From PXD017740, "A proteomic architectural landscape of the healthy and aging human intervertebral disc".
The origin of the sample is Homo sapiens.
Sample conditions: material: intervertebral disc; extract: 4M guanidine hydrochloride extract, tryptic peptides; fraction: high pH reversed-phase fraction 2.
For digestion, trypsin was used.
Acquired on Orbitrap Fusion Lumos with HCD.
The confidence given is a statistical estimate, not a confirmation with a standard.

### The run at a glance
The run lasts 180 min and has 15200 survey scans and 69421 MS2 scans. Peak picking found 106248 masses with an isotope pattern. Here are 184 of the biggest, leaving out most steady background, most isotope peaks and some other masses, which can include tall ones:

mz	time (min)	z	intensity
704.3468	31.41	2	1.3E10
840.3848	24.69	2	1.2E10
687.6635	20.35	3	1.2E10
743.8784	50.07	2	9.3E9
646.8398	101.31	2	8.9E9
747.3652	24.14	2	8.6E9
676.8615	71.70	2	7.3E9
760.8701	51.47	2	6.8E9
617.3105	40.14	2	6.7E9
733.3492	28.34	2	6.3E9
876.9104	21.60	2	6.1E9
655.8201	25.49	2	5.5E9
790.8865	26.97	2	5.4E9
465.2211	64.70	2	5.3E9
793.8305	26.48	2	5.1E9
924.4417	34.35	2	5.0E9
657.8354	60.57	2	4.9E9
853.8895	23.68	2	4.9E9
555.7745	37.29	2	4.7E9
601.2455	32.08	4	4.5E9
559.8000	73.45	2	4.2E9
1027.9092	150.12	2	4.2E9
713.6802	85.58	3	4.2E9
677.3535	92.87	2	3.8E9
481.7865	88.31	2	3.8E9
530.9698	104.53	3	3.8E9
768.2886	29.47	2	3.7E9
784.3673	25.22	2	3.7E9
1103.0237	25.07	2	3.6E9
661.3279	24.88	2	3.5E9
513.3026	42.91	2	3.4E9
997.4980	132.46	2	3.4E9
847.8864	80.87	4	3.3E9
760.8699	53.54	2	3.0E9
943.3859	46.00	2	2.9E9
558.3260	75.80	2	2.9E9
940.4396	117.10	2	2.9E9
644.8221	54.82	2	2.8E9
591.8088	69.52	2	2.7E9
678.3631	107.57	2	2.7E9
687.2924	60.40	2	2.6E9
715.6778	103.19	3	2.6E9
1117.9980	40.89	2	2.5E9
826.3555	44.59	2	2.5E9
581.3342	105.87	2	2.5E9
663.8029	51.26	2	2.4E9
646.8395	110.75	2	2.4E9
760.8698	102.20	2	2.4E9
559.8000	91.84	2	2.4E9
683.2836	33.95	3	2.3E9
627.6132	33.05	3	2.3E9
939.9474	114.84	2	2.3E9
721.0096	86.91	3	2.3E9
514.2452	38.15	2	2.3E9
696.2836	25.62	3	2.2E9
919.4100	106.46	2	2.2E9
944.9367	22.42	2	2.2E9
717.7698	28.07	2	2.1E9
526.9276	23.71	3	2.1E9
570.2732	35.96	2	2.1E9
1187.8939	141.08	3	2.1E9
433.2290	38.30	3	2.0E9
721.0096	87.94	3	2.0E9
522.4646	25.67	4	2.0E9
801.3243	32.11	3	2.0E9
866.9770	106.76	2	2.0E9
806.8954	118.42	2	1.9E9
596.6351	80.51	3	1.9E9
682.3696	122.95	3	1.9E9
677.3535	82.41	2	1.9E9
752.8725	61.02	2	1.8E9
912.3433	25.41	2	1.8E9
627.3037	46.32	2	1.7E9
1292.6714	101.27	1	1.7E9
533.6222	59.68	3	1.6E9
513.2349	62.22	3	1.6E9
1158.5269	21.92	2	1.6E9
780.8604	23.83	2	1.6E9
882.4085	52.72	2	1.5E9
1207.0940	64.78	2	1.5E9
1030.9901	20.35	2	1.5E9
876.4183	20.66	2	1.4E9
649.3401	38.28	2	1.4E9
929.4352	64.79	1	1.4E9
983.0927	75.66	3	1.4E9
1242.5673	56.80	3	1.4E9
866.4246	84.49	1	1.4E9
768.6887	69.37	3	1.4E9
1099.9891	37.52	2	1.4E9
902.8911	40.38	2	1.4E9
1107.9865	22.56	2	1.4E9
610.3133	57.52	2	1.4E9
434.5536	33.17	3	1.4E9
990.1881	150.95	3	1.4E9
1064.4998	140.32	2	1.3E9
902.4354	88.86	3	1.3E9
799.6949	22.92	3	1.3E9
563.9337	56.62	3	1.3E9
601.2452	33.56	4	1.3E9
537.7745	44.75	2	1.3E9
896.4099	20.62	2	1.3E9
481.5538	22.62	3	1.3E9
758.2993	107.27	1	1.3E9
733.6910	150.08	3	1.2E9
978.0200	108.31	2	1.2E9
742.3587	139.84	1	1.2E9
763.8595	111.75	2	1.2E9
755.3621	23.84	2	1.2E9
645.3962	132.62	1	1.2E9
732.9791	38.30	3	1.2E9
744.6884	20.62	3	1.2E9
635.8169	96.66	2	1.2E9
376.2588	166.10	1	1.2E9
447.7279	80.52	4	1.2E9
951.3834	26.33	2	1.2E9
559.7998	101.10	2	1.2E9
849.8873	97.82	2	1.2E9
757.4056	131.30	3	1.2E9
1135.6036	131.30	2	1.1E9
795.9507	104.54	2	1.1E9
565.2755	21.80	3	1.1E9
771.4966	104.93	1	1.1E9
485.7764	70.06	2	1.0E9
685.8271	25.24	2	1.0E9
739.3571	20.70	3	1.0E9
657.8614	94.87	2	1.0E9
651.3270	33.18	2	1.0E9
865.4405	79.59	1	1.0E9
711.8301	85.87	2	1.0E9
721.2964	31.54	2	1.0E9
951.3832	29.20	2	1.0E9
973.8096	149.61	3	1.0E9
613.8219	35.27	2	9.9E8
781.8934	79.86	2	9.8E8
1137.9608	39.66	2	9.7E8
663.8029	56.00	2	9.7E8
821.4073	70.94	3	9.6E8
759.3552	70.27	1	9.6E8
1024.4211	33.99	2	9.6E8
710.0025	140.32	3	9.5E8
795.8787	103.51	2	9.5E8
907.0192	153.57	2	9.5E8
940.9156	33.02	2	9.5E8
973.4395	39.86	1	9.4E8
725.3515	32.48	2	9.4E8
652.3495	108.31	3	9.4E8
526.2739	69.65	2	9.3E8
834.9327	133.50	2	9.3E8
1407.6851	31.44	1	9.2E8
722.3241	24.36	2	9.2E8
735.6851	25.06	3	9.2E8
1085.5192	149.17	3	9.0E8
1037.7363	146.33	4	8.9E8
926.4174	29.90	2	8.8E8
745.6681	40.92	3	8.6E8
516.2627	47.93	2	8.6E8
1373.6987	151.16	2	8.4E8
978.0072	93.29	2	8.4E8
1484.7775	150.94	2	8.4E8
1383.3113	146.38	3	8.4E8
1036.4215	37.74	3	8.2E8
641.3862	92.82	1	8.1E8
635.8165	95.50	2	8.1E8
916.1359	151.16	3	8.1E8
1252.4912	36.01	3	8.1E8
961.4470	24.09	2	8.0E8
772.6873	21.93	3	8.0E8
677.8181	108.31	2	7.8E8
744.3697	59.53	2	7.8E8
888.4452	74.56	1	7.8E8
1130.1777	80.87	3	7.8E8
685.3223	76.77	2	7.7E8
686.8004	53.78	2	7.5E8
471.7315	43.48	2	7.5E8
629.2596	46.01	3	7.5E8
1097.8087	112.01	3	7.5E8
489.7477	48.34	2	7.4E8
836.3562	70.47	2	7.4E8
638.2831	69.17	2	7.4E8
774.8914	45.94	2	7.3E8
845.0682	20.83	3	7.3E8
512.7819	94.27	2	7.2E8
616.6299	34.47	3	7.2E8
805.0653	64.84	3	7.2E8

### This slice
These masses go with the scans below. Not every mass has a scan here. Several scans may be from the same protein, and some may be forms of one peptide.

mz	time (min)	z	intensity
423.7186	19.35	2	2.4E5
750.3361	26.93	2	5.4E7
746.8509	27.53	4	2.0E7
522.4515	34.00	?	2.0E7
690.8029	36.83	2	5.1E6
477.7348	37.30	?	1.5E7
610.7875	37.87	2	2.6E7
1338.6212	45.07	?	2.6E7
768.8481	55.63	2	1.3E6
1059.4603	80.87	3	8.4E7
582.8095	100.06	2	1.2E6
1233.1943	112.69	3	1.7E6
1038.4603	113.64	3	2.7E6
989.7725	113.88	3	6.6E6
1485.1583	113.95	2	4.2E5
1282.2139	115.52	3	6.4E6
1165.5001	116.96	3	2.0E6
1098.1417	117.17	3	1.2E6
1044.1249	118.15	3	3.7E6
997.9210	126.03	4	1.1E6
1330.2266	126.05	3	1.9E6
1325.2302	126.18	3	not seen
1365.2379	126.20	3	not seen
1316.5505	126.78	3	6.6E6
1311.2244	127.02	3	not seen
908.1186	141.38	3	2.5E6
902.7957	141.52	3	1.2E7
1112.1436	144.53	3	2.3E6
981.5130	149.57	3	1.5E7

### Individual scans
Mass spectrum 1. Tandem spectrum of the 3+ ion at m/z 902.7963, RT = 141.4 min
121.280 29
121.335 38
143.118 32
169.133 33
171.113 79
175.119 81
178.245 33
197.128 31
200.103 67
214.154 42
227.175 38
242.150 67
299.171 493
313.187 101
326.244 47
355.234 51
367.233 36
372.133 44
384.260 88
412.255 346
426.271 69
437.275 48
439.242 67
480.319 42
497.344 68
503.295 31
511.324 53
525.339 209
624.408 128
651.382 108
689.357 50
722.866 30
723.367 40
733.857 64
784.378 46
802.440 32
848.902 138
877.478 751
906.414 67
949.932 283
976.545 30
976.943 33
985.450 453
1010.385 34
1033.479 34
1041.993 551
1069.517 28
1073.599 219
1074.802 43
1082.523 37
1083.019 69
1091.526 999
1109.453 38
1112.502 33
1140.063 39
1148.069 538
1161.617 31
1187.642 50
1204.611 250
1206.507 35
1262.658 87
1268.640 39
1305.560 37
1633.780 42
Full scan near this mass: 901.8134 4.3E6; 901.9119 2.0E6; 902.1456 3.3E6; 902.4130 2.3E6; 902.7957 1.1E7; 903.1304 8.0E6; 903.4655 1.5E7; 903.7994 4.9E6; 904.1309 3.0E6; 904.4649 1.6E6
Call: VAQLIVIASDETPC(cam)NPVPESYLIR plus a sodium ion in place of a proton (+21.982 Da), site not determined
Match confidence: 90%
Other possibilities: none
Protein: Cartilage intermediate layer protein 1 (CILP, O75339)
Ion assignments:
  143.118 a_2+
  169.133 int(PV-CO)
  171.113 b_2+
  175.119 y_1+
  197.128 int(PV)
  200.103 int(AQ)
  214.154 int(QL-CO)
  227.175 int(LI)
  242.150 int(QL)
  299.171 b_3+
  313.187 int(AQL)
  326.244 int(LIV)
  355.234 int(QLI)
  372.133 int(PC(cam)N)
  384.260 y_3-NH3+
  412.255 b_4+
  426.271 int(AQLI)
  439.242 y_7++
  497.344 a_5+
  525.339 b_5+
  624.408 b_6+
  651.382 y_5+
  722.866 y_12++
  723.367 y_12++ isotope
  848.902 y_14++
  877.478 y_7+
  906.414 y_15++
  949.932 y_16++
  976.545 y_8+
  976.943 y_17-NH3++
  985.450 y_17++
  1033.479 y_18-NH3++
  1041.993 y_18++
  1073.599 y_9+
  1082.523 y_19-H2O++
  1083.019 y_19-NH3++
  1091.526 y_19++
  1148.069 y_20++
  1161.617 b_11+
  1187.642 y_10+
  1204.611 y_21++
  1262.658 b_12+
  1268.640 y_22++
  1633.780 b_15+

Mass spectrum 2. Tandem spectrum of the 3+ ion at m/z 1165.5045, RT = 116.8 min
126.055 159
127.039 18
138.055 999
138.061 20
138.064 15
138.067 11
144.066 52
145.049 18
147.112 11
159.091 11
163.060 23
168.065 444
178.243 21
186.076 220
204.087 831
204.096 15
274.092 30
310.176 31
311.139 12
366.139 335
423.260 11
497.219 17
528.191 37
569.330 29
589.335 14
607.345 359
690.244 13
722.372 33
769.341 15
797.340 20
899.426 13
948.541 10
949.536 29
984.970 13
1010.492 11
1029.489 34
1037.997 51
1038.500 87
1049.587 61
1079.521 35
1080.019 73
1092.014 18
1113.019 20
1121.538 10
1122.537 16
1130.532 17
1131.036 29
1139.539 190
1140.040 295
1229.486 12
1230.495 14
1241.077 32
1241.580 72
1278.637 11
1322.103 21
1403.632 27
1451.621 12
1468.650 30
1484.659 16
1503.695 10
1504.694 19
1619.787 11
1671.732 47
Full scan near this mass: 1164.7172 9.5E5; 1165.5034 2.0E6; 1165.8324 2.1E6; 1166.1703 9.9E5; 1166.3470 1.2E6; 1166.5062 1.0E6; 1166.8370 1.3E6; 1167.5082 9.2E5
Call: YFWYHN(HexNAc3Hex5)DTLLDPSLYK
Match confidence: 90%
Other possibilities: none
Protein: Cartilage intermediate layer protein 1 (CILP, O75339)
Ion assignments:
  138.055 HexNAc fragment oxonium
  144.066 HexNAc fragment oxonium
  147.112 y_1+
  159.091 Imm-W
  168.065 HexNAc-2H2O oxonium
  186.076 HexNAc-H2O oxonium
  204.087 HexNAc oxonium
  310.176 y_2+
  311.139 b_2+
  366.139 HexHexNAc oxonium
  423.260 y_3+
  497.219 b_3+
  528.191 Hex2HexNAc oxonium
  589.335 y_5-H2O+
  607.345 y_5+
  722.372 y_6+
  769.341 a_5+
  797.340 b_5+
  948.541 y_8+
  1037.997 Y0++
  1038.500 Y0++ isotope
  1049.587 y_9+
  1139.539 Y1++
  1140.040 Y1++ isotope
  1241.077 Y2++
  1241.580 Y2++ isotope
  1322.103 Y3++
  1451.621 b_11-NH3+
  1468.650 b_11+

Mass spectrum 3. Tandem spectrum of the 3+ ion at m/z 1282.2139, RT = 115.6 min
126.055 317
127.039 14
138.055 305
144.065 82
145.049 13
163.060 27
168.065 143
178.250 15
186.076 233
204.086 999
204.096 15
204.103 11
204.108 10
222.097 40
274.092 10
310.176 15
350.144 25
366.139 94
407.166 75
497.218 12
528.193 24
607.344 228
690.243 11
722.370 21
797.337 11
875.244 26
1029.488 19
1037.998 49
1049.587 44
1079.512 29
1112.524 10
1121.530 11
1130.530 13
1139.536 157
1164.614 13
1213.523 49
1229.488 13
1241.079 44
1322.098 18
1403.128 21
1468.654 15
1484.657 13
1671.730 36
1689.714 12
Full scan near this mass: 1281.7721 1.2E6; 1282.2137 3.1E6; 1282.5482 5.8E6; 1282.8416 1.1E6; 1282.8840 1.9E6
Call: YFWYHNDTLLDPSLYK plus an N-glycan near 1769 Da; its composition is open, taking the precursor as the M+1 isotope peak
Match confidence: 90%
Other possibilities: none
Protein: Cartilage intermediate layer protein 1 (CILP, O75339)
Ion assignments:
  138.055 HexNAc fragment oxonium
  144.065 HexNAc fragment oxonium
  168.065 HexNAc-2H2O oxonium
  186.076 HexNAc-H2O oxonium
  204.086 HexNAc oxonium
  310.176 y_2+
  366.139 HexHexNAc oxonium
  497.218 b_3+
  528.193 Hex2HexNAc oxonium
  607.344 y_5+
  722.370 y_6+
  797.337 b_5+
  1037.998 Y0++
  1049.587 y_9+
  1139.536 Y1++
  1164.614 y_10+
  1241.079 Y2++
  1322.098 Y3++
  1403.128 Y4++
  1468.654 b_11+

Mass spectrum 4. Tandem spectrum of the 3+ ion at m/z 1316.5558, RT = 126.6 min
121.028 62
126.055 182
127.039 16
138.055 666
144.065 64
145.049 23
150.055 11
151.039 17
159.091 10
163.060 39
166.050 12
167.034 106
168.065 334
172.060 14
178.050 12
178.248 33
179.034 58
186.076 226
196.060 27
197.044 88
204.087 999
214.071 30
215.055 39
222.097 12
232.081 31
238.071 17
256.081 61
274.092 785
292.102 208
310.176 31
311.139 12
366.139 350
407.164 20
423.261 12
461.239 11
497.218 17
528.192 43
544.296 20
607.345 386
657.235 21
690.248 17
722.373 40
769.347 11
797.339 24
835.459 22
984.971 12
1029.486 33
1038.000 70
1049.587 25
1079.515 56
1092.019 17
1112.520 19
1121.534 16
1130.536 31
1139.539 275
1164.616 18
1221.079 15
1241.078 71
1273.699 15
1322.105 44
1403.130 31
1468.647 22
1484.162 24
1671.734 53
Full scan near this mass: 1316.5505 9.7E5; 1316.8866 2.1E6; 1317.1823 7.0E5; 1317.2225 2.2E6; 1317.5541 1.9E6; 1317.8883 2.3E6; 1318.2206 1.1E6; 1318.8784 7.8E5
Call: YFWYHN(HexNAc3Hex6NeuAc1)DTLLDPSLYK
Match confidence: 90%
Other possibilities: none
Protein: Cartilage intermediate layer protein 1 (CILP, O75339)
Ion assignments:
  138.055 HexNAc fragment oxonium
  144.065 HexNAc fragment oxonium
  159.091 Imm-W
  168.065 HexNAc-2H2O oxonium
  186.076 HexNAc-H2O oxonium
  204.087 HexNAc oxonium
  274.092 NeuAc-H2O oxonium
  292.102 NeuAc oxonium
  310.176 y_2+
  311.139 b_2+
  366.139 HexHexNAc oxonium
  423.261 y_3+
  461.239 int(PSLY)
  497.218 b_3+
  528.192 Hex2HexNAc oxonium
  607.345 y_5+
  657.235 HexHexNAcNeuAc oxonium
  722.373 y_6+
  769.347 a_5+
  797.339 b_5+
  835.459 y_7+
  1038.000 Y0++
  1049.587 y_9+
  1139.539 Y1++
  1164.616 y_10+
  1241.078 Y2++
  1322.105 Y3++
  1403.130 Y4++
  1468.647 b_11+
  1484.162 Y5++

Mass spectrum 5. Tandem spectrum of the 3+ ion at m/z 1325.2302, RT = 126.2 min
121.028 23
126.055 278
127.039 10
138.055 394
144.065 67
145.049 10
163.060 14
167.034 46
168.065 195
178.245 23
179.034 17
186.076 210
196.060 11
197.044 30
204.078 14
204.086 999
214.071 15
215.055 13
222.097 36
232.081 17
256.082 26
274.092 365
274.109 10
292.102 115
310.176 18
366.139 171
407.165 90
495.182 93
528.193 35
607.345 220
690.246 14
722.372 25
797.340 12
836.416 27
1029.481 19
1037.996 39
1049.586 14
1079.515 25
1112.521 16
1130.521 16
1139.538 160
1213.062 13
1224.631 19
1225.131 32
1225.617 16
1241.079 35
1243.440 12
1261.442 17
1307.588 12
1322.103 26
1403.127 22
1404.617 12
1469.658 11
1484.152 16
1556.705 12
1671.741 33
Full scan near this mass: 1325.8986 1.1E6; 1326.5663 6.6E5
Call: YFWYHNDTLLDPSLYK with an N-glycan of about 1899 Da, composition not settled
Match confidence: 90%
Other possibilities: none
Protein: Cartilage intermediate layer protein 1 (CILP, O75339)
Ion assignments:
  138.055 HexNAc fragment oxonium
  144.065 HexNAc fragment oxonium
  168.065 HexNAc-2H2O oxonium
  186.076 HexNAc-H2O oxonium
  204.086 HexNAc oxonium
  310.176 y_2+
  366.139 HexHexNAc oxonium
  528.193 Hex2HexNAc oxonium
  607.345 y_5+
  722.372 y_6+
  797.340 b_5+
  1037.996 Y0++
  1049.586 y_9+
  1139.538 Y1++
  1241.079 Y2++
  1322.103 Y3++
  1403.127 Y4++
  1484.152 Y5++

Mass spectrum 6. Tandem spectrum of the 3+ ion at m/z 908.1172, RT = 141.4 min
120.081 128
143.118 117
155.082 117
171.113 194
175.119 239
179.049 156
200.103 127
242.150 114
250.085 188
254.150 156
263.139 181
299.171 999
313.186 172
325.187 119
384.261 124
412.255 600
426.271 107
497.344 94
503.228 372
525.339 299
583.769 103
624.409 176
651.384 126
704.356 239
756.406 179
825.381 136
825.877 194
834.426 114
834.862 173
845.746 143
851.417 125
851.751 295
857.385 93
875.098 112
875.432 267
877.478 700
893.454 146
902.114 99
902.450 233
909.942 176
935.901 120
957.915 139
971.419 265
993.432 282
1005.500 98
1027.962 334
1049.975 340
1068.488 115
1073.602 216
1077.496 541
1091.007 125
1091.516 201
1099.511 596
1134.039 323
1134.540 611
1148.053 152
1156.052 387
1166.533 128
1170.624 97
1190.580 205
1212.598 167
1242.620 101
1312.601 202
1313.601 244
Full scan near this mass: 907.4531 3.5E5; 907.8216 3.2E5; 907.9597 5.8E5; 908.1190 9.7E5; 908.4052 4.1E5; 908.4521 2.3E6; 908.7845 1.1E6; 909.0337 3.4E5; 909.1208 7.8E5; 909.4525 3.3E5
Call: VAQLIVIASDETPC(cam)NPVPESYLIR and a calcium ion in place of two protons (+37.947 Da), position not fixed by the fragments
Match confidence: 40%
Other possibilities: another sequence or form [60%]
Protein: Cartilage intermediate layer protein 1 (CILP, O75339), if the peptide is right
Ion assignments:
  143.118 a_2+
  171.113 b_2+
  175.119 y_1+
  200.103 int(AQ)
  242.150 int(QL)
  299.171 b_3+
  313.186 int(AQL)
  384.261 y_3-NH3+
  412.255 b_4+
  426.271 int(AQLI)
  497.344 a_5+
  525.339 b_5+
  624.409 b_6+
  651.384 y_5+
  851.417 y_22+++
  851.751 y_22+++ isotope
  875.098 y_23+++
  875.432 y_23+++ isotope
  877.478 y_7+
  902.114 p-H2O+++
  902.450 p-NH3+++
  957.915 y_16++
  993.432 y_17++
  1049.975 y_18++
  1073.602 y_9+
  1099.511 y_19++
  1156.052 y_20++
  1170.624 y_10-NH3+
  1212.598 y_21++

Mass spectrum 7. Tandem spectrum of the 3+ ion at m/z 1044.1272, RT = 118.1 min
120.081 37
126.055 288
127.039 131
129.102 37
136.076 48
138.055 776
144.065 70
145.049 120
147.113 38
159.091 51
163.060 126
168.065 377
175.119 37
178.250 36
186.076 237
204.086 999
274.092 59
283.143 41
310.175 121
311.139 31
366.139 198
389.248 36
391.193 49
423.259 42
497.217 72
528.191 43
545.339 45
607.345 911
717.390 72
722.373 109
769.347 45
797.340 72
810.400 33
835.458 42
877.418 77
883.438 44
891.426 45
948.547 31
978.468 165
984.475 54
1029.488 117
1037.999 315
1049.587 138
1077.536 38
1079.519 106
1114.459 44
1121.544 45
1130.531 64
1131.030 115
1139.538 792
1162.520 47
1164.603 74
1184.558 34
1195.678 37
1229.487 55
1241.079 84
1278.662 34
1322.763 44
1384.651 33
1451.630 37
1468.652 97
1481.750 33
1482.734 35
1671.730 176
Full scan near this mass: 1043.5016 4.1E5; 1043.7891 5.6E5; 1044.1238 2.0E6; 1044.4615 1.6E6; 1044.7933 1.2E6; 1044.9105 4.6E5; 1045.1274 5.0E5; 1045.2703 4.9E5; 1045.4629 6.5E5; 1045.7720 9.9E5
Call: YFWYHNDTLLDPSLYK, glycosylated (about 1054 Da of glycan, composition uncertain), taking the precursor as the M+1 isotope peak
Match confidence: 90%
Other possibilities: none
Protein: Cartilage intermediate layer protein 1 (CILP, O75339)
Ion assignments:
  120.081 Imm-F
  129.102 y_1-H2O+
  136.076 Imm-Y
  138.055 HexNAc fragment oxonium
  144.065 HexNAc fragment oxonium
  147.113 y_1+
  159.091 Imm-W
  168.065 HexNAc-2H2O oxonium
  186.076 HexNAc-H2O oxonium
  204.086 HexNAc oxonium
  283.143 a_2+
  310.175 y_2+
  311.139 b_2+
  366.139 HexHexNAc oxonium
  423.259 y_3+
  497.217 b_3+
  528.191 Hex2HexNAc oxonium
  607.345 y_5+
  722.373 y_6+
  769.347 a_5+
  797.340 b_5+
  835.458 y_7+
  948.547 y_8+
  1037.999 Y0++
  1049.587 y_9+
  1139.538 Y1++
  1241.079 Y2++
  1278.662 y_11+
  1451.630 b_11-NH3+
  1468.652 b_11+

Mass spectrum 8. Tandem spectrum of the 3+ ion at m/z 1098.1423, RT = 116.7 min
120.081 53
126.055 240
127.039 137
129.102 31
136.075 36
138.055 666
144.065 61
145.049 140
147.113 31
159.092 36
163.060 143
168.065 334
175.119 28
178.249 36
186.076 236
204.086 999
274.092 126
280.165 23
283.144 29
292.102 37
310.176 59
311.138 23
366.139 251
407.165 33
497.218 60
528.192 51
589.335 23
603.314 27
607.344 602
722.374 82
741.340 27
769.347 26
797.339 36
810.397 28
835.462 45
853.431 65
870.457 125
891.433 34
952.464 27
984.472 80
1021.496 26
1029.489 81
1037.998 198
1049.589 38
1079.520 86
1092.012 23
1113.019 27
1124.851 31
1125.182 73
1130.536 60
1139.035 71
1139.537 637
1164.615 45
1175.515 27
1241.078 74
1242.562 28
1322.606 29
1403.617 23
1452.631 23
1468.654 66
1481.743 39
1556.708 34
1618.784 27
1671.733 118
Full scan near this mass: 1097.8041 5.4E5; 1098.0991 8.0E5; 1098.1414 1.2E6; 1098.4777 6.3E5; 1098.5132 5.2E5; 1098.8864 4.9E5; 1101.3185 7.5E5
Call: YFWYHNDTLLDPSLYK carrying about 1216 Da of N-glycan of unsettled composition, taking the precursor as the M+1 isotope peak
Match confidence: 90%
Other possibilities: none
Protein: Cartilage intermediate layer protein 1 (CILP, O75339)
Ion assignments:
  120.081 Imm-F
  129.102 y_1-H2O+
  136.075 Imm-Y
  138.055 HexNAc fragment oxonium
  144.065 HexNAc fragment oxonium
  147.113 y_1+
  159.092 Imm-W
  168.065 HexNAc-2H2O oxonium
  186.076 HexNAc-H2O oxonium
  204.086 HexNAc oxonium
  283.144 a_2+
  310.176 y_2+
  311.138 b_2+
  366.139 HexHexNAc oxonium
  497.218 b_3+
  528.192 Hex2HexNAc oxonium
  589.335 y_5-H2O+
  607.344 y_5+
  722.374 y_6+
  769.347 a_5+
  797.339 b_5+
  835.462 y_7+
  1037.998 Y0++
  1049.589 y_9+
  1139.537 Y1++
  1164.615 y_10+
  1241.078 Y2++
  1468.654 b_11+

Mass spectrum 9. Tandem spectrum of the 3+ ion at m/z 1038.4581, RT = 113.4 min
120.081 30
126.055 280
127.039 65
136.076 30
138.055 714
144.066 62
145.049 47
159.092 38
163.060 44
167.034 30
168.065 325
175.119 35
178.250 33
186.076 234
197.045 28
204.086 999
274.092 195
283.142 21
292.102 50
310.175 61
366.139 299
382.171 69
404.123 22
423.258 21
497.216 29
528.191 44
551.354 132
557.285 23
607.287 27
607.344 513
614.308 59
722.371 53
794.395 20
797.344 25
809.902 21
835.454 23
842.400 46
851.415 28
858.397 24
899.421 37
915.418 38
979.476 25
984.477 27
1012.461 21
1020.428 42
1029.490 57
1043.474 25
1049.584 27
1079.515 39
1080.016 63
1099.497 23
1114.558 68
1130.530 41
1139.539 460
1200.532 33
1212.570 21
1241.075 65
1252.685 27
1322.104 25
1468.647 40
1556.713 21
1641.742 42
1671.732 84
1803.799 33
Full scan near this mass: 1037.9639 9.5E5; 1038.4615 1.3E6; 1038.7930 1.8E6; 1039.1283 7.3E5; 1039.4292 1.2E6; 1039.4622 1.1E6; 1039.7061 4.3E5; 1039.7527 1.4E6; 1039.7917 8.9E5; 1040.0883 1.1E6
Call: YFWYHNDTLLDPSLYK carrying about 1038 Da of N-glycan of unsettled composition
Match confidence: 90%
Other possibilities: none
Protein: Cartilage intermediate layer protein 1 (CILP, O75339)
Ion assignments:
  120.081 Imm-F
  136.076 Imm-Y
  138.055 HexNAc fragment oxonium
  144.066 HexNAc fragment oxonium
  159.092 Imm-W
  168.065 HexNAc-2H2O oxonium
  186.076 HexNAc-H2O oxonium
  204.086 HexNAc oxonium
  283.142 a_2+
  310.175 y_2+
  366.139 HexHexNAc oxonium
  423.258 y_3+
  497.216 b_3+
  528.191 Hex2HexNAc oxonium
  607.344 y_5+
  722.371 y_6+
  797.344 b_5+
  835.454 y_7+
  1049.584 y_9+
  1139.539 Y1++
  1212.570 Y1+Fuc++
  1241.075 Y2++
  1322.104 Y3++
  1468.647 b_11+

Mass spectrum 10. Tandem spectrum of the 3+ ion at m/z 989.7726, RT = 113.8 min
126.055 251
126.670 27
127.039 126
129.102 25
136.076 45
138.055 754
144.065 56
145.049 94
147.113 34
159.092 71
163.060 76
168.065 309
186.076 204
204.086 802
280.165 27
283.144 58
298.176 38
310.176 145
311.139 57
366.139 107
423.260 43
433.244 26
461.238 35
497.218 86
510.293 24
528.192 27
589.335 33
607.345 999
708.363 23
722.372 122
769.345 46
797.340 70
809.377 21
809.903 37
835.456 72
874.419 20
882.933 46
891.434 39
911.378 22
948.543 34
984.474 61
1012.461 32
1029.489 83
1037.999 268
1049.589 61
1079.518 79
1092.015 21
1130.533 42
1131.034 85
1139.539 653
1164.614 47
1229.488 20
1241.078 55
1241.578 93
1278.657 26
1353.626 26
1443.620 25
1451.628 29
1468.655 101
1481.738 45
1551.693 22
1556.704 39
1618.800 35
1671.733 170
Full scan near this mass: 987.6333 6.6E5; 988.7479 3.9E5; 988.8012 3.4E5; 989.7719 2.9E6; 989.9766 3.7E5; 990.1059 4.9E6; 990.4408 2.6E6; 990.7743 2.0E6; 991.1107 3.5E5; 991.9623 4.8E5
Call: YFWYHN(HexNAc2Hex3)DTLLDPSLYK
Match confidence: 90%
Other possibilities: none
Protein: Cartilage intermediate layer protein 1 (CILP, O75339)
Ion assignments:
  129.102 y_1-H2O+
  136.076 Imm-Y
  138.055 HexNAc fragment oxonium
  144.065 HexNAc fragment oxonium
  147.113 y_1+
  159.092 Imm-W
  168.065 HexNAc-2H2O oxonium
  186.076 HexNAc-H2O oxonium
  204.086 HexNAc oxonium
  280.165 int(PSL-H2O)
  283.144 a_2+
  298.176 int(PSL)
  310.176 y_2+
  311.139 b_2+
  366.139 HexHexNAc oxonium
  423.260 y_3+
  461.238 int(PSLY)
  497.218 b_3+
  510.293 y_4+
  528.192 Hex2HexNAc oxonium
  589.335 y_5-H2O+
  607.345 y_5+
  708.363 y_12++
  722.372 y_6+
  769.345 a_5+
  797.340 b_5+
  835.456 y_7+
  882.933 y_14++
  911.378 b_6+
  948.543 y_8+
  1037.999 Y0++
  1049.589 y_9+
  1139.539 Y1++
  1164.614 y_10+
  1241.078 Y2++
  1241.578 Y2++ isotope
  1278.657 y_11+
  1353.626 b_10+
  1451.628 b_11-NH3+
  1468.655 b_11+

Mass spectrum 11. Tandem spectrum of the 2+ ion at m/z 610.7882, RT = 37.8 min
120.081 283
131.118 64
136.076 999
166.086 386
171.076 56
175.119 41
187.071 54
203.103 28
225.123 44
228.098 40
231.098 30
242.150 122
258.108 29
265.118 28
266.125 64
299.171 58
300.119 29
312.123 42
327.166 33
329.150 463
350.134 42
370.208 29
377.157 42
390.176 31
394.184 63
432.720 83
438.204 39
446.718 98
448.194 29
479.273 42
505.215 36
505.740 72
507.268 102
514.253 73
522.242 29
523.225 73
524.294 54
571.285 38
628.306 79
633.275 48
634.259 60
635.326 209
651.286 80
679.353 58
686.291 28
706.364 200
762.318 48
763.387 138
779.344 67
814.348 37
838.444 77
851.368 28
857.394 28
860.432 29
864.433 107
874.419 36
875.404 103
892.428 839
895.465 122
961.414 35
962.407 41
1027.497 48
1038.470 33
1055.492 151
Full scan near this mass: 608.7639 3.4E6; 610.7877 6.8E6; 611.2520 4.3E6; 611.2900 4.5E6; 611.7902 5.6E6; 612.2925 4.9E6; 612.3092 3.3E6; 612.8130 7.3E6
Call: LQQHQAGEYF
Match confidence: 99%
Other possibilities: none
Protein: Cartilage intermediate layer protein 1 (CILP, O75339)
Ion assignments:
  120.081 Imm-F
  136.076 Imm-Y
  166.086 y_1+
  187.071 int(GE)
  225.123 b_2-NH3+
  242.150 b_2+
  258.108 int(AGE)
  266.125 int(QH)
  329.150 y_2+
  350.134 int(GEY)
  370.208 b_3+
  394.184 int(QQH)
  438.204 b_8-NH3++
  446.718 b_8++
  479.273 a_4+
  507.268 b_4+
  522.242 int(QQHQ)
  635.326 b_5+
  706.364 b_6+
  763.387 b_7+
  851.368 y_7+
  864.433 a_8+
  874.419 b_8-H2O+
  875.404 b_8-NH3+
  892.428 b_8+
  961.414 y_8-H2O+
  962.407 y_8-NH3+
  1027.497 a_9+
  1038.470 b_9-NH3+
  1055.492 b_9+

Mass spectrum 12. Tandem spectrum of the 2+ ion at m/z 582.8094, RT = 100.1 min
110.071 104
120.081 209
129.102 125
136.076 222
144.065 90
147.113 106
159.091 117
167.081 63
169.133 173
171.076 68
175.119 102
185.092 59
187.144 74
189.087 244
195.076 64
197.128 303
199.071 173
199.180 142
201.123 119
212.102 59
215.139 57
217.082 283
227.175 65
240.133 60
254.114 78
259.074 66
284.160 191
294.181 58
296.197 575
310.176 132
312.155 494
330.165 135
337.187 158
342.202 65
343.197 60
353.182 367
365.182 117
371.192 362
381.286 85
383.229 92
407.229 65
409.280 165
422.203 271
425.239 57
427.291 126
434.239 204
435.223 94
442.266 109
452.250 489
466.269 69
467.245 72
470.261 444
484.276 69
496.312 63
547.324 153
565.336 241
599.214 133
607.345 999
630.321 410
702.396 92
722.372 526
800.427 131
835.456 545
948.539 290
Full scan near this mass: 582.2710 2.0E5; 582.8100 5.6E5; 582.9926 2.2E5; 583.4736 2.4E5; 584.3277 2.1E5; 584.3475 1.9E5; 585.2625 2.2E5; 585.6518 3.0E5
Call: DTLLDPSLYK
Match confidence: 99%
Other possibilities: none
Protein: Cartilage intermediate layer protein 1 (CILP, O75339)
Ion assignments:
  129.102 y_1-H2O+
  136.076 Imm-Y
  147.113 y_1+
  189.087 a_2+
  199.071 b_2-H2O+
  217.082 b_2+
  310.176 y_2+
  312.155 b_3-H2O+
  330.165 b_3+
  342.202 int(LLD)
  425.239 b_4-H2O+
  607.345 y_5+
  722.372 y_6+
  835.456 y_7+
  948.539 y_8+

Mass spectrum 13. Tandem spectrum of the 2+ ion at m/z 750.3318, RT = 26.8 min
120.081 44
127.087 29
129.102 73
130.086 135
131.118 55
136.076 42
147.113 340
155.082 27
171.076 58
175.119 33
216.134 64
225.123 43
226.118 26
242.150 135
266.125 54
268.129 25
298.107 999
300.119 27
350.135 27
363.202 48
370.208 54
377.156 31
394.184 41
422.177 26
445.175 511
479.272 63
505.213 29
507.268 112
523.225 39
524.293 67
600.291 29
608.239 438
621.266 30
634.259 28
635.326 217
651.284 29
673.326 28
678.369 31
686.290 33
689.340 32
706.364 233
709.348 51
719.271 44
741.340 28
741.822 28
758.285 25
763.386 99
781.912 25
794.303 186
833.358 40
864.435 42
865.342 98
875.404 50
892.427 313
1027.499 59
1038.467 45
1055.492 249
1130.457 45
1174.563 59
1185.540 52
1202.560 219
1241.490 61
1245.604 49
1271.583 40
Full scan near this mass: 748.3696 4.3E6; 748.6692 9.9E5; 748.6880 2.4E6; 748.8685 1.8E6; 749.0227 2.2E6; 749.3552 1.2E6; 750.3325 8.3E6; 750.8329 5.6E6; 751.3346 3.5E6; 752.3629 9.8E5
Compared with scan 11, this peptide measures about 279.09 Da heavier. Recurring here: scan 11's b_2+, b_3+, b_4+, b_5+, b_6+, b_7+, b_8+ and b_9+. Shifted by that mass: that scan's y_1+ to 445.175 (y_3+ here), y_2+ to 608.239 (y_4+ here), y_7+ to 1130.457 (y_9+ here).
Call: LQQHQAGEYFC(triox)K
Match confidence: 90%
Other possibilities: none
Protein: Cartilage intermediate layer protein 1 (CILP, O75339)
Ion assignments:
  120.081 Imm-F
  129.102 y_1-H2O+
  130.086 y_1-NH3+
  136.076 Imm-Y
  147.113 y_1+
  225.123 b_2-NH3+
  242.150 b_2+
  266.125 int(QH)
  298.107 y_2+
  350.135 int(GEY)
  370.208 b_3+
  394.184 int(QQH)
  445.175 y_3+
  479.272 a_4+
  507.268 b_4+
  608.239 y_4+
  635.326 b_5+
  678.369 a_6+
  689.340 b_6-NH3+
  706.364 b_6+
  719.271 y_5-H2O+
  741.822 p-NH3++
  763.386 b_7+
  794.303 y_6+
  864.435 a_8+
  865.342 y_7+
  875.404 b_8-NH3+
  892.427 b_8+
  1027.499 a_9+
  1038.467 b_9-NH3+
  1055.492 b_9+
  1130.457 y_9+
  1174.563 a_10+
  1185.540 b_10-NH3+
  1202.560 b_10+
  1241.490 y_10-NH3+

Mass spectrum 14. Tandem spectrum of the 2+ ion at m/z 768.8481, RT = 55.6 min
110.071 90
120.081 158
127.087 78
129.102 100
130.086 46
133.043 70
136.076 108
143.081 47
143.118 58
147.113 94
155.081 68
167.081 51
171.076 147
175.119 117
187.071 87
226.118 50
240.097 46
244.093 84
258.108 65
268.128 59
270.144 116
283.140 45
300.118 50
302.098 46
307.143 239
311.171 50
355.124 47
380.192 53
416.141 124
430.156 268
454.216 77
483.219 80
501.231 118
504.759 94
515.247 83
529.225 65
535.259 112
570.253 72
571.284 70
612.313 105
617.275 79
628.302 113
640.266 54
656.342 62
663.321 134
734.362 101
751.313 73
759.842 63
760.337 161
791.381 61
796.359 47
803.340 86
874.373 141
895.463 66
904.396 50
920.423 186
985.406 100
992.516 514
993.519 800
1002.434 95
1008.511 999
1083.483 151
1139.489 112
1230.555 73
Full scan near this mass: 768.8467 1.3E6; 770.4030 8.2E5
Call: (fo)-LQQHQAGEYFC(cam)K
Match confidence: 65%
Other possibilities: another sequence or form [35%]
Protein: Cartilage intermediate layer protein 1 (CILP, O75339), if the peptide is right
Ion assignments:
  110.071 Imm-H
  120.081 Imm-F
  129.102 y_1-H2O+
  130.086 y_1-NH3+
  133.043 Imm-C(cam)
  136.076 Imm-Y
  147.113 y_1+
  240.097 int(AGE-H2O)
  258.108 int(AGE)
  270.144 b_2+
  307.143 y_2+
  380.192 b_3-H2O+
  454.216 y_3+
  535.259 b_4+
  570.253 y_9++
  617.275 y_4+
  663.321 b_5+
  734.362 b_6+
  759.842 p-H2O++
  760.337 p-NH3++
  791.381 b_7+
  803.340 y_6+
  874.373 y_7+
  920.423 b_8+
  985.406 y_8-NH3+
  1002.434 y_8+
  1083.483 b_9+
  1139.489 y_9+
  1230.555 b_10+

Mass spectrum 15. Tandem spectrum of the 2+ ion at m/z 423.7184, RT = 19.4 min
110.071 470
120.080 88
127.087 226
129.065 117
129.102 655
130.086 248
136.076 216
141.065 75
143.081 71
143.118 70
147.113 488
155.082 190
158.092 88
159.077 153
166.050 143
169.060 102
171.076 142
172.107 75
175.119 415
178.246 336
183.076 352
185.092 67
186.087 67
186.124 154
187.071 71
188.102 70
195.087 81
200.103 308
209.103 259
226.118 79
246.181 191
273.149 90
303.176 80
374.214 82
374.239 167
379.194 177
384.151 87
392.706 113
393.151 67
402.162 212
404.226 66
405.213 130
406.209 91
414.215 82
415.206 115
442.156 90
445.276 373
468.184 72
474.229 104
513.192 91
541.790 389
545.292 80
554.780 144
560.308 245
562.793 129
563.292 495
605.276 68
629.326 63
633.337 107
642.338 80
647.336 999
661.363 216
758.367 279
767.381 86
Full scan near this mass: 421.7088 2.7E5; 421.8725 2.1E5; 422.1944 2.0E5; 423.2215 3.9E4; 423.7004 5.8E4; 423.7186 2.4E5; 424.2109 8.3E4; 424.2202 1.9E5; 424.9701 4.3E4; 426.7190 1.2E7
Call: AQSDAGAVK
Match confidence: 99%
Other possibilities: none
Protein: Cartilage intermediate layer protein 1 (CILP, O75339)
Ion assignments:
  129.102 y_1-H2O+
  130.086 y_1-NH3+
  147.113 y_1+
  172.107 a_2+
  183.076 b_2-NH3+
  200.103 b_2+
  246.181 y_2+
  374.239 y_4+
  379.194 y_8-H2O++
  384.151 b_4-H2O+
  402.162 b_4+
  415.206 p-NH3++
  445.276 y_5+
  513.192 b_6-NH3+
  560.308 y_6+
  629.326 y_7-H2O+
  647.336 y_7+
  758.367 y_8-NH3+

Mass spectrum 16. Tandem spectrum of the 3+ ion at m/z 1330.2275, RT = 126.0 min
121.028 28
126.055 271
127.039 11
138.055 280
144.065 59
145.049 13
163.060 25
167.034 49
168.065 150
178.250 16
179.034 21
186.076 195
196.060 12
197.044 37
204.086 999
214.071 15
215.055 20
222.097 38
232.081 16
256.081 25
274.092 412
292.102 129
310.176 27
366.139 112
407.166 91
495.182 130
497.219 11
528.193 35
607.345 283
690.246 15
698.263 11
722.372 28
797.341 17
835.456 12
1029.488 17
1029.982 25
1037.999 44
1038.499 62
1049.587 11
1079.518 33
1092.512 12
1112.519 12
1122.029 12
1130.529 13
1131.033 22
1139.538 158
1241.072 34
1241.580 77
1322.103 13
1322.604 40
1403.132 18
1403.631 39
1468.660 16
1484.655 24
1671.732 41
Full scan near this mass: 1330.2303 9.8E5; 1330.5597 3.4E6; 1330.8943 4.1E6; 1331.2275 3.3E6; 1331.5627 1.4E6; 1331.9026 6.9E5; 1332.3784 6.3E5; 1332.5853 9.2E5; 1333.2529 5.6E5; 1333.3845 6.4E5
Call: YFWYHN(HexNAc4Hex5NeuAc1)DTLLDPSLYK
Match confidence: 90%
Other possibilities: none
Protein: Cartilage intermediate layer protein 1 (CILP, O75339)
Ion assignments:
  138.055 HexNAc fragment oxonium
  144.065 HexNAc fragment oxonium
  168.065 HexNAc-2H2O oxonium
  186.076 HexNAc-H2O oxonium
  204.086 HexNAc oxonium
  274.092 NeuAc-H2O oxonium
  292.102 NeuAc oxonium
  310.176 y_2+
  366.139 HexHexNAc oxonium
  497.219 b_3+
  528.193 Hex2HexNAc oxonium
  607.345 y_5+
  722.372 y_6+
  797.341 b_5+
  835.456 y_7+
  1037.999 Y0++
  1038.499 Y0++ isotope
  1049.587 y_9+
  1139.538 Y1++
  1241.072 Y2++
  1241.580 Y2++ isotope
  1322.103 Y3++
  1322.604 Y3++ isotope
  1403.132 Y4++
  1403.631 Y4++ isotope
  1468.660 b_11+

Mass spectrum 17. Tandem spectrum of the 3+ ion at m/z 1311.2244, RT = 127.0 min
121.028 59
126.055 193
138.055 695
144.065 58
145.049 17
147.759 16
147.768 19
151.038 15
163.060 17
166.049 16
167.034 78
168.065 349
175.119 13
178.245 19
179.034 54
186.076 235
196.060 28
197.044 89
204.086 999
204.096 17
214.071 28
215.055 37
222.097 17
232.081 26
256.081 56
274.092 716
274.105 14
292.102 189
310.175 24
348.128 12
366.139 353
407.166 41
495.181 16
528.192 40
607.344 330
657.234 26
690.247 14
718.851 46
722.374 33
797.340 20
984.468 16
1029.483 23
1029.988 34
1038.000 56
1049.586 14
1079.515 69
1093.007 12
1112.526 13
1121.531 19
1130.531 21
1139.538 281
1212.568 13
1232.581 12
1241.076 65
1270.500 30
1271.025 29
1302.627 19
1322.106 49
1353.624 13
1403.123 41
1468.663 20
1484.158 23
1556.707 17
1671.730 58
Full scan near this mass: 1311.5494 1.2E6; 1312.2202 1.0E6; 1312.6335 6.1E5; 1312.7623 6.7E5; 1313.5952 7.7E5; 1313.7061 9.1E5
Call: YFWYHN(HexNAc3Hex5Fuc1NeuAc1)DTLLDPSLYK
Match confidence: 90%
Other possibilities: none
Protein: Cartilage intermediate layer protein 1 (CILP, O75339)
Ion assignments:
  138.055 HexNAc fragment oxonium
  144.065 HexNAc fragment oxonium
  168.065 HexNAc-2H2O oxonium
  186.076 HexNAc-H2O oxonium
  204.086 HexNAc oxonium
  274.092 NeuAc-H2O oxonium
  292.102 NeuAc oxonium
  310.175 y_2+
  366.139 HexHexNAc oxonium
  528.192 Hex2HexNAc oxonium
  607.344 y_5+
  657.234 HexHexNAcNeuAc oxonium
  722.374 y_6+
  797.340 b_5+
  1038.000 Y0++
  1049.586 y_9+
  1139.538 Y1++
  1212.568 Y1+Fuc++
  1241.076 Y2++
  1322.106 Y3++
  1353.624 b_10+
  1403.123 Y4++
  1468.663 b_11+
  1484.158 Y5++

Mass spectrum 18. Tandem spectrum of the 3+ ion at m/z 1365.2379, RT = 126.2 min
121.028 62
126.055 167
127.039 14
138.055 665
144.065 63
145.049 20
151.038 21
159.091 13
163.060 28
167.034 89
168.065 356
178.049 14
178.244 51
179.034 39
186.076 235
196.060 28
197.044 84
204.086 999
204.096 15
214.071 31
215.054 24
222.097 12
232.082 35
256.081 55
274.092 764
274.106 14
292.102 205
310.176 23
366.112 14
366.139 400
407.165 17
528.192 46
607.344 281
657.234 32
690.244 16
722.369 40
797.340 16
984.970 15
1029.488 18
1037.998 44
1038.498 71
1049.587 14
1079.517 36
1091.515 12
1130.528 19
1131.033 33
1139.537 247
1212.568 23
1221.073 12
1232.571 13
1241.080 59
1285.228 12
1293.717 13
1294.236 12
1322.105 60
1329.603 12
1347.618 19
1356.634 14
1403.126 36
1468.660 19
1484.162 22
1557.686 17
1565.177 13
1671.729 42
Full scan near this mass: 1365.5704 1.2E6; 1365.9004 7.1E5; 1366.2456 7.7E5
Call: YFWYHN(HexNAc3Hex6Fuc1NeuAc1)DTLLDPSLYK
Match confidence: 90%
Other possibilities: none
Protein: Cartilage intermediate layer protein 1 (CILP, O75339)
Ion assignments:
  138.055 HexNAc fragment oxonium
  144.065 HexNAc fragment oxonium
  159.091 Imm-W
  168.065 HexNAc-2H2O oxonium
  186.076 HexNAc-H2O oxonium
  204.086 HexNAc oxonium
  274.092 NeuAc-H2O oxonium
  292.102 NeuAc oxonium
  310.176 y_2+
  366.139 HexHexNAc oxonium
  528.192 Hex2HexNAc oxonium
  607.344 y_5+
  657.234 HexHexNAcNeuAc oxonium
  722.369 y_6+
  797.340 b_5+
  1037.998 Y0++
  1038.498 Y0++ isotope
  1049.587 y_9+
  1139.537 Y1++
  1212.568 Y1+Fuc++
  1241.080 Y2++
  1322.105 Y3++
  1403.126 Y4++
  1468.660 b_11+
  1484.162 Y5++

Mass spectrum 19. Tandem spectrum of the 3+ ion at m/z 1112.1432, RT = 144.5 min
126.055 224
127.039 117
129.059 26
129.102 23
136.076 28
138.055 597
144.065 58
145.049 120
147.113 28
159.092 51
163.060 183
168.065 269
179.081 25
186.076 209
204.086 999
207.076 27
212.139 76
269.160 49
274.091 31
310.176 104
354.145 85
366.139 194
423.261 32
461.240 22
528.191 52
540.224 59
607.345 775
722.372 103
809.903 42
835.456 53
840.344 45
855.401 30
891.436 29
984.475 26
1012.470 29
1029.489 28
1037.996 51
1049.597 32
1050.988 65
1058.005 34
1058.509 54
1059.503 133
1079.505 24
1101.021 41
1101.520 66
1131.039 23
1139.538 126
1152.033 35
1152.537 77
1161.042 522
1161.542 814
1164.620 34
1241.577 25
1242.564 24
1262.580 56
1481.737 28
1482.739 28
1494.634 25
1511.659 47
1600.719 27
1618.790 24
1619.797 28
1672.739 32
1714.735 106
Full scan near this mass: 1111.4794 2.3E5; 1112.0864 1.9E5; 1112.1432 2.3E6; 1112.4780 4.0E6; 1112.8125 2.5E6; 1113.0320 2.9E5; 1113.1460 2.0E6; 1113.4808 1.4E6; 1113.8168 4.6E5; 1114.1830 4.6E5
Call: YFWYHNDTLLDPSLYK with an N-glycan of about 1257 Da, composition not settled, taking the precursor as the M+2 isotope peak
Match confidence: 90%
Other possibilities: none
Protein: Cartilage intermediate layer protein 1 (CILP, O75339)
Ion assignments:
  129.102 y_1-H2O+
  136.076 Imm-Y
  138.055 HexNAc fragment oxonium
  144.065 HexNAc fragment oxonium
  147.113 y_1+
  159.092 Imm-W
  168.065 HexNAc-2H2O oxonium
  186.076 HexNAc-H2O oxonium
  204.086 HexNAc oxonium
  310.176 y_2+
  366.139 HexHexNAc oxonium
  423.261 y_3+
  461.240 int(PSLY)
  528.191 Hex2HexNAc oxonium
  607.345 y_5+
  722.372 y_6+
  835.456 y_7+
  1037.996 Y0++
  1049.597 y_9+
  1139.538 Y1++
  1164.620 y_10+

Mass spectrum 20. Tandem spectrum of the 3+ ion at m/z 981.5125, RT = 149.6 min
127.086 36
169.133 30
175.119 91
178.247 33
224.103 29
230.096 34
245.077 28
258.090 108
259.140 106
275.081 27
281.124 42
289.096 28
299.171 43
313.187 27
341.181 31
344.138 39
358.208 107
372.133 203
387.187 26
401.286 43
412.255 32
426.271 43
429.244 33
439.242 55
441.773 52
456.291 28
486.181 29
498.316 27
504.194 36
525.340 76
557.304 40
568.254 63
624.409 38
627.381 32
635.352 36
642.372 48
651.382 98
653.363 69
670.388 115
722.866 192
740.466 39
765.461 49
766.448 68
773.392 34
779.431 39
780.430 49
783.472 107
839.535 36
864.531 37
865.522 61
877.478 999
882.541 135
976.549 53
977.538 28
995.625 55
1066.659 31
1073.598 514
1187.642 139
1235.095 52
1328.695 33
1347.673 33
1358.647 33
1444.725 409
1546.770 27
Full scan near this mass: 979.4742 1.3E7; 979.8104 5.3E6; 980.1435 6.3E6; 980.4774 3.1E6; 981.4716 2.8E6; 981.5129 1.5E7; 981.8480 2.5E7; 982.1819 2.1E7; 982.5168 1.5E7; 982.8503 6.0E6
Compared with scan 1, this peptide measures about 236.15 Da heavier. The peaks in common include that scan's y_1+, y_5+, y_7+, y_7++, y_8+, y_9+, y_10+ and y_12++.
Call: SK(carb)VAQLIVIASDETPC(cam)NPVPESYLIR
Match confidence: 70%
Other possibilities: (carb)-SKVAQLIVIASDETPC(cam)NPVPESYLIR [20%]
Same sequence; the site is what is uncertain.
Protein: Cartilage intermediate layer protein 1 (CILP, O75339)
Ion assignments (first sequence):
  175.119 y_1+
  230.096 int(PC(cam)-CO)
  245.077 int(DE)
  258.090 int(PC(cam))
  259.140 b_2+
  275.081 int(C(cam)N)
  299.171 int(VAQ)
  313.187 int(AQL)
  341.181 b_3-NH3+
  358.208 b_3+
  372.133 int(PC(cam)N)
  387.187 int(IASD)
  401.286 y_3+
  412.255 int(VAQL)
  426.271 int(AQLI)
  429.244 b_4+
  439.242 y_7++
  441.773 b_8++
  498.316 b_9++
  557.304 b_5+
  568.254 int(PC(cam)NPV)
  651.382 y_5+
  653.363 b_6-NH3+
  670.388 b_6+
  722.866 y_12++
  765.461 b_7-H2O+
  766.448 b_7-NH3+
  773.392 y_13++
  780.430 y_6+
  783.472 b_7+
  864.531 b_8-H2O+
  865.522 b_8-NH3+
  877.478 y_7+
  882.541 b_8+
  976.549 y_8+
  995.625 b_9+
  1066.659 b_10+
  1073.598 y_9+
  1187.642 y_10+
  1347.673 y_11+
  1444.725 y_12+

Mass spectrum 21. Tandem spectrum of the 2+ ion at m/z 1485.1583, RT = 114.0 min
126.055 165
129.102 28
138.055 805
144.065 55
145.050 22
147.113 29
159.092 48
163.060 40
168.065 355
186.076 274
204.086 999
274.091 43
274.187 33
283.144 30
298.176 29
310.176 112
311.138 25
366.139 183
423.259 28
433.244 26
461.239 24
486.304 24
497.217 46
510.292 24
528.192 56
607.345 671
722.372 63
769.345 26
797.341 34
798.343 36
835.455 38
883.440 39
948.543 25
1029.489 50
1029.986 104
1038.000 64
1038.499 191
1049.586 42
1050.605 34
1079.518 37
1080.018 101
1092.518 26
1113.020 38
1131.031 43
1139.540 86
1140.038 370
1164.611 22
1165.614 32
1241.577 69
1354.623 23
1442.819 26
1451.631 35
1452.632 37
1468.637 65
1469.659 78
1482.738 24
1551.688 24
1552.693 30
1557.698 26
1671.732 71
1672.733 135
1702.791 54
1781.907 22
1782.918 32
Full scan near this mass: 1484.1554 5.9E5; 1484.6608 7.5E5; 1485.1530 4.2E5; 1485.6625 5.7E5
Call: YFWYHNDTLLDPSLYK plus an N-glycan near 892 Da; its composition is open, taking the precursor as the M+2 isotope peak
Match confidence: 90%
Other possibilities: none
Protein: Cartilage intermediate layer protein 1 (CILP, O75339)
Ion assignments:
  129.102 y_1-H2O+
  138.055 HexNAc fragment oxonium
  144.065 HexNAc fragment oxonium
  147.113 y_1+
  159.092 Imm-W
  168.065 HexNAc-2H2O oxonium
  186.076 HexNAc-H2O oxonium
  204.086 HexNAc oxonium
  283.144 a_2+
  298.176 int(PSL)
  310.176 y_2+
  311.138 b_2+
  366.139 HexHexNAc oxonium
  423.259 y_3+
  461.239 int(PSLY)
  497.217 b_3+
  510.292 y_4+
  528.192 Hex2HexNAc oxonium
  607.345 y_5+
  722.372 y_6+
  769.345 a_5+
  797.341 b_5+
  835.455 y_7+
  948.543 y_8+
  1038.000 Y0++
  1049.586 y_9+
  1139.540 Y1++
  1164.611 y_10+
  1451.631 b_11-NH3+
  1452.632 b_11-NH3+ isotope

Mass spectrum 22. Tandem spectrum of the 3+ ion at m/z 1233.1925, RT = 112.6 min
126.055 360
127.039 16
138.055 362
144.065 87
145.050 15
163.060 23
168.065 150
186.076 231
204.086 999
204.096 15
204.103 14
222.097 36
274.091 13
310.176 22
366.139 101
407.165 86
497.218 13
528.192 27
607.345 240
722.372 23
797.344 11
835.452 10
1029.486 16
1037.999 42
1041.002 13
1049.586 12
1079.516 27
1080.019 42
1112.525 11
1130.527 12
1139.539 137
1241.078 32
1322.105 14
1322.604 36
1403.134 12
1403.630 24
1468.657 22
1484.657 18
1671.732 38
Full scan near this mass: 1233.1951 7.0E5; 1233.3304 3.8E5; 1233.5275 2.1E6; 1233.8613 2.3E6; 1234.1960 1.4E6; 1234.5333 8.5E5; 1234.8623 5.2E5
Call: YFWYHN(HexNAc4Hex5)DTLLDPSLYK
Match confidence: 90%
Other possibilities: none
Protein: Cartilage intermediate layer protein 1 (CILP, O75339)
Ion assignments:
  138.055 HexNAc fragment oxonium
  144.065 HexNAc fragment oxonium
  168.065 HexNAc-2H2O oxonium
  186.076 HexNAc-H2O oxonium
  204.086 HexNAc oxonium
  310.176 y_2+
  366.139 HexHexNAc oxonium
  497.218 b_3+
  528.192 Hex2HexNAc oxonium
  607.345 y_5+
  722.372 y_6+
  797.344 b_5+
  835.452 y_7+
  1037.999 Y0++
  1049.586 y_9+
  1139.539 Y1++
  1241.078 Y2++
  1322.105 Y3++
  1322.604 Y3++ isotope
  1403.134 Y4++
  1403.630 Y4++ isotope
  1468.657 b_11+

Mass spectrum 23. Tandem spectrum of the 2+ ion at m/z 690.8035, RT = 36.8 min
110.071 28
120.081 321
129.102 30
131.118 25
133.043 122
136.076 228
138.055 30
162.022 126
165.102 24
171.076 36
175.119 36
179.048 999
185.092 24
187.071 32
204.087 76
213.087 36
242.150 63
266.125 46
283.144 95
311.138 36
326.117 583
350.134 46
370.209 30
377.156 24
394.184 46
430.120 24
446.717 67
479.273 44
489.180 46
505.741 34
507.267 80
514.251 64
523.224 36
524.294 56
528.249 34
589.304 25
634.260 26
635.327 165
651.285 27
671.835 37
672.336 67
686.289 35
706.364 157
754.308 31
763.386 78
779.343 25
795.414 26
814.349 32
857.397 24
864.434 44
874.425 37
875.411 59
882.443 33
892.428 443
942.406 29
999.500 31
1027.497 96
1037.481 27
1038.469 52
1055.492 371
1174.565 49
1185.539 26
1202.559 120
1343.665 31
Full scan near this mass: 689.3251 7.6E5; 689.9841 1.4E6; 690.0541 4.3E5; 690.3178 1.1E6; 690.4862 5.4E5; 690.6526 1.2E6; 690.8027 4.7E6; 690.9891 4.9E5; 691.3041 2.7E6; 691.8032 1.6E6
Against scan 11, the neutral mass is about 160.03 Da heavier. The peaks in common include scan 11's b_3+, b_4+, b_5+, b_6+, b_7+, b_8+, b_8++ and b_9+. Shifted by that mass: scan 11's y_1+ to 326.117 (y_2+ here), y_2+ to 489.180 (y_3+ here).
Call: LQQHQAGEYFC(cam)
Match confidence: 99%
Other possibilities: none
Protein: Cartilage intermediate layer protein 1 (CILP, O75339)
Ion assignments:
  110.071 Imm-H
  120.081 Imm-F
  133.043 Imm-C(cam)
  136.076 Imm-Y
  179.048 y_1+
  187.071 int(GE)
  242.150 b_2+
  266.125 int(QH)
  283.144 int(YF-CO)
  311.138 int(YF)
  326.117 y_2+
  350.134 int(GEY)
  370.209 b_3+
  394.184 int(QQH)
  446.717 b_8++
  479.273 a_4+
  489.180 y_3+
  507.267 b_4+
  528.249 b_9++
  634.260 y_10++
  635.327 b_5+
  706.364 b_6+
  763.386 b_7+
  864.434 a_8+
  874.425 b_8-H2O+
  892.428 b_8+
  1027.497 a_9+
  1037.481 b_9-H2O+
  1038.469 b_9-NH3+
  1055.492 b_9+
  1174.565 a_10+
  1185.539 b_10-NH3+
  1202.559 b_10+

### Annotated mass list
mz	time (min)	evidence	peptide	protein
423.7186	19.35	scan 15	AQSDAGAVK	CILP
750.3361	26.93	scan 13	LQQHQAGEYFC(triox)K	CILP
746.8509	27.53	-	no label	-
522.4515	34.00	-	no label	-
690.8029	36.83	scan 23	LQQHQAGEYFC(cam)	CILP
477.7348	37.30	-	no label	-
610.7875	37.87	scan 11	LQQHQAGEYF	CILP
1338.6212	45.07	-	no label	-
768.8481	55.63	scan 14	(fo)-LQQHQAGEYFC(cam)K (uncertain)	CILP, if the peptide is right
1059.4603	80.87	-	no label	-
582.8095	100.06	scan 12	DTLLDPSLYK	CILP
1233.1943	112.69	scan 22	YFWYHN(HexNAc4Hex5)DTLLDPSLYK	CILP
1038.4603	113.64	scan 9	YFWYHNDTLLDPSLYK with an N-glycan of about 1038 Da, composition not settled	CILP
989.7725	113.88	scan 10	YFWYHN(HexNAc2Hex3)DTLLDPSLYK	CILP
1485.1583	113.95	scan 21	YFWYHNDTLLDPSLYK, glycosylated (about 892 Da of glycan, composition uncertain), taking the precursor as the M+2 isotope peak	CILP
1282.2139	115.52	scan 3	YFWYHNDTLLDPSLYK with an N-glycan of about 1769 Da, composition not settled, taking the precursor as the M+1 isotope peak	CILP
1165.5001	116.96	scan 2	YFWYHN(HexNAc3Hex5)DTLLDPSLYK	CILP
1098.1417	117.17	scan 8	YFWYHNDTLLDPSLYK plus an N-glycan near 1216 Da; its composition is open, taking the precursor as the M+1 isotope peak	CILP
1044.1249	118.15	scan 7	YFWYHNDTLLDPSLYK carrying about 1054 Da of N-glycan of unsettled composition, taking the precursor as the M+1 isotope peak	CILP
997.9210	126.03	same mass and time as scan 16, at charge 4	YFWYHN(HexNAc4Hex5NeuAc1)DTLLDPSLYK	CILP
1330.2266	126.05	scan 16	YFWYHN(HexNAc4Hex5NeuAc1)DTLLDPSLYK	CILP
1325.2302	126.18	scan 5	YFWYHNDTLLDPSLYK with an N-glycan of about 1899 Da, composition not settled	CILP
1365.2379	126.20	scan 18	YFWYHN(HexNAc3Hex6Fuc1NeuAc1)DTLLDPSLYK	CILP
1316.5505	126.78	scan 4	YFWYHN(HexNAc3Hex6NeuAc1)DTLLDPSLYK	CILP
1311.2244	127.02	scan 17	YFWYHN(HexNAc3Hex5Fuc1NeuAc1)DTLLDPSLYK	CILP
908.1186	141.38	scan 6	VAQLIVIASDETPC(cam)NPVPESYLIR and a calcium ion in place of two protons (+37.947 Da), position not fixed by the fragments (only a guess)	CILP, if the peptide is right
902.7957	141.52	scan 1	VAQLIVIASDETPC(cam)NPVPESYLIR with a sodium ion in place of a proton (+21.982 Da); the site is not settled	CILP
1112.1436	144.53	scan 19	YFWYHNDTLLDPSLYK carrying about 1257 Da of N-glycan of unsettled composition, taking the precursor as the M+2 isotope peak	CILP
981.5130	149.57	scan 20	SK(carb)VAQLIVIASDETPC(cam)NPVPESYLIR (site uncertain)	CILP

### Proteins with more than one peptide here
- Scans 1, 2, 3, 4, 5, 7, 8, 9, 10, 11, 12, 13, 15, 16, 17, 18, 19, 20, 21, 22 and 23: 8 peptides of Cartilage intermediate layer protein 1 (CILP, O75339). These scans cover residues 341-356 and 366-412 of its 1184 residues. Scans 6 and 14 may belong here too.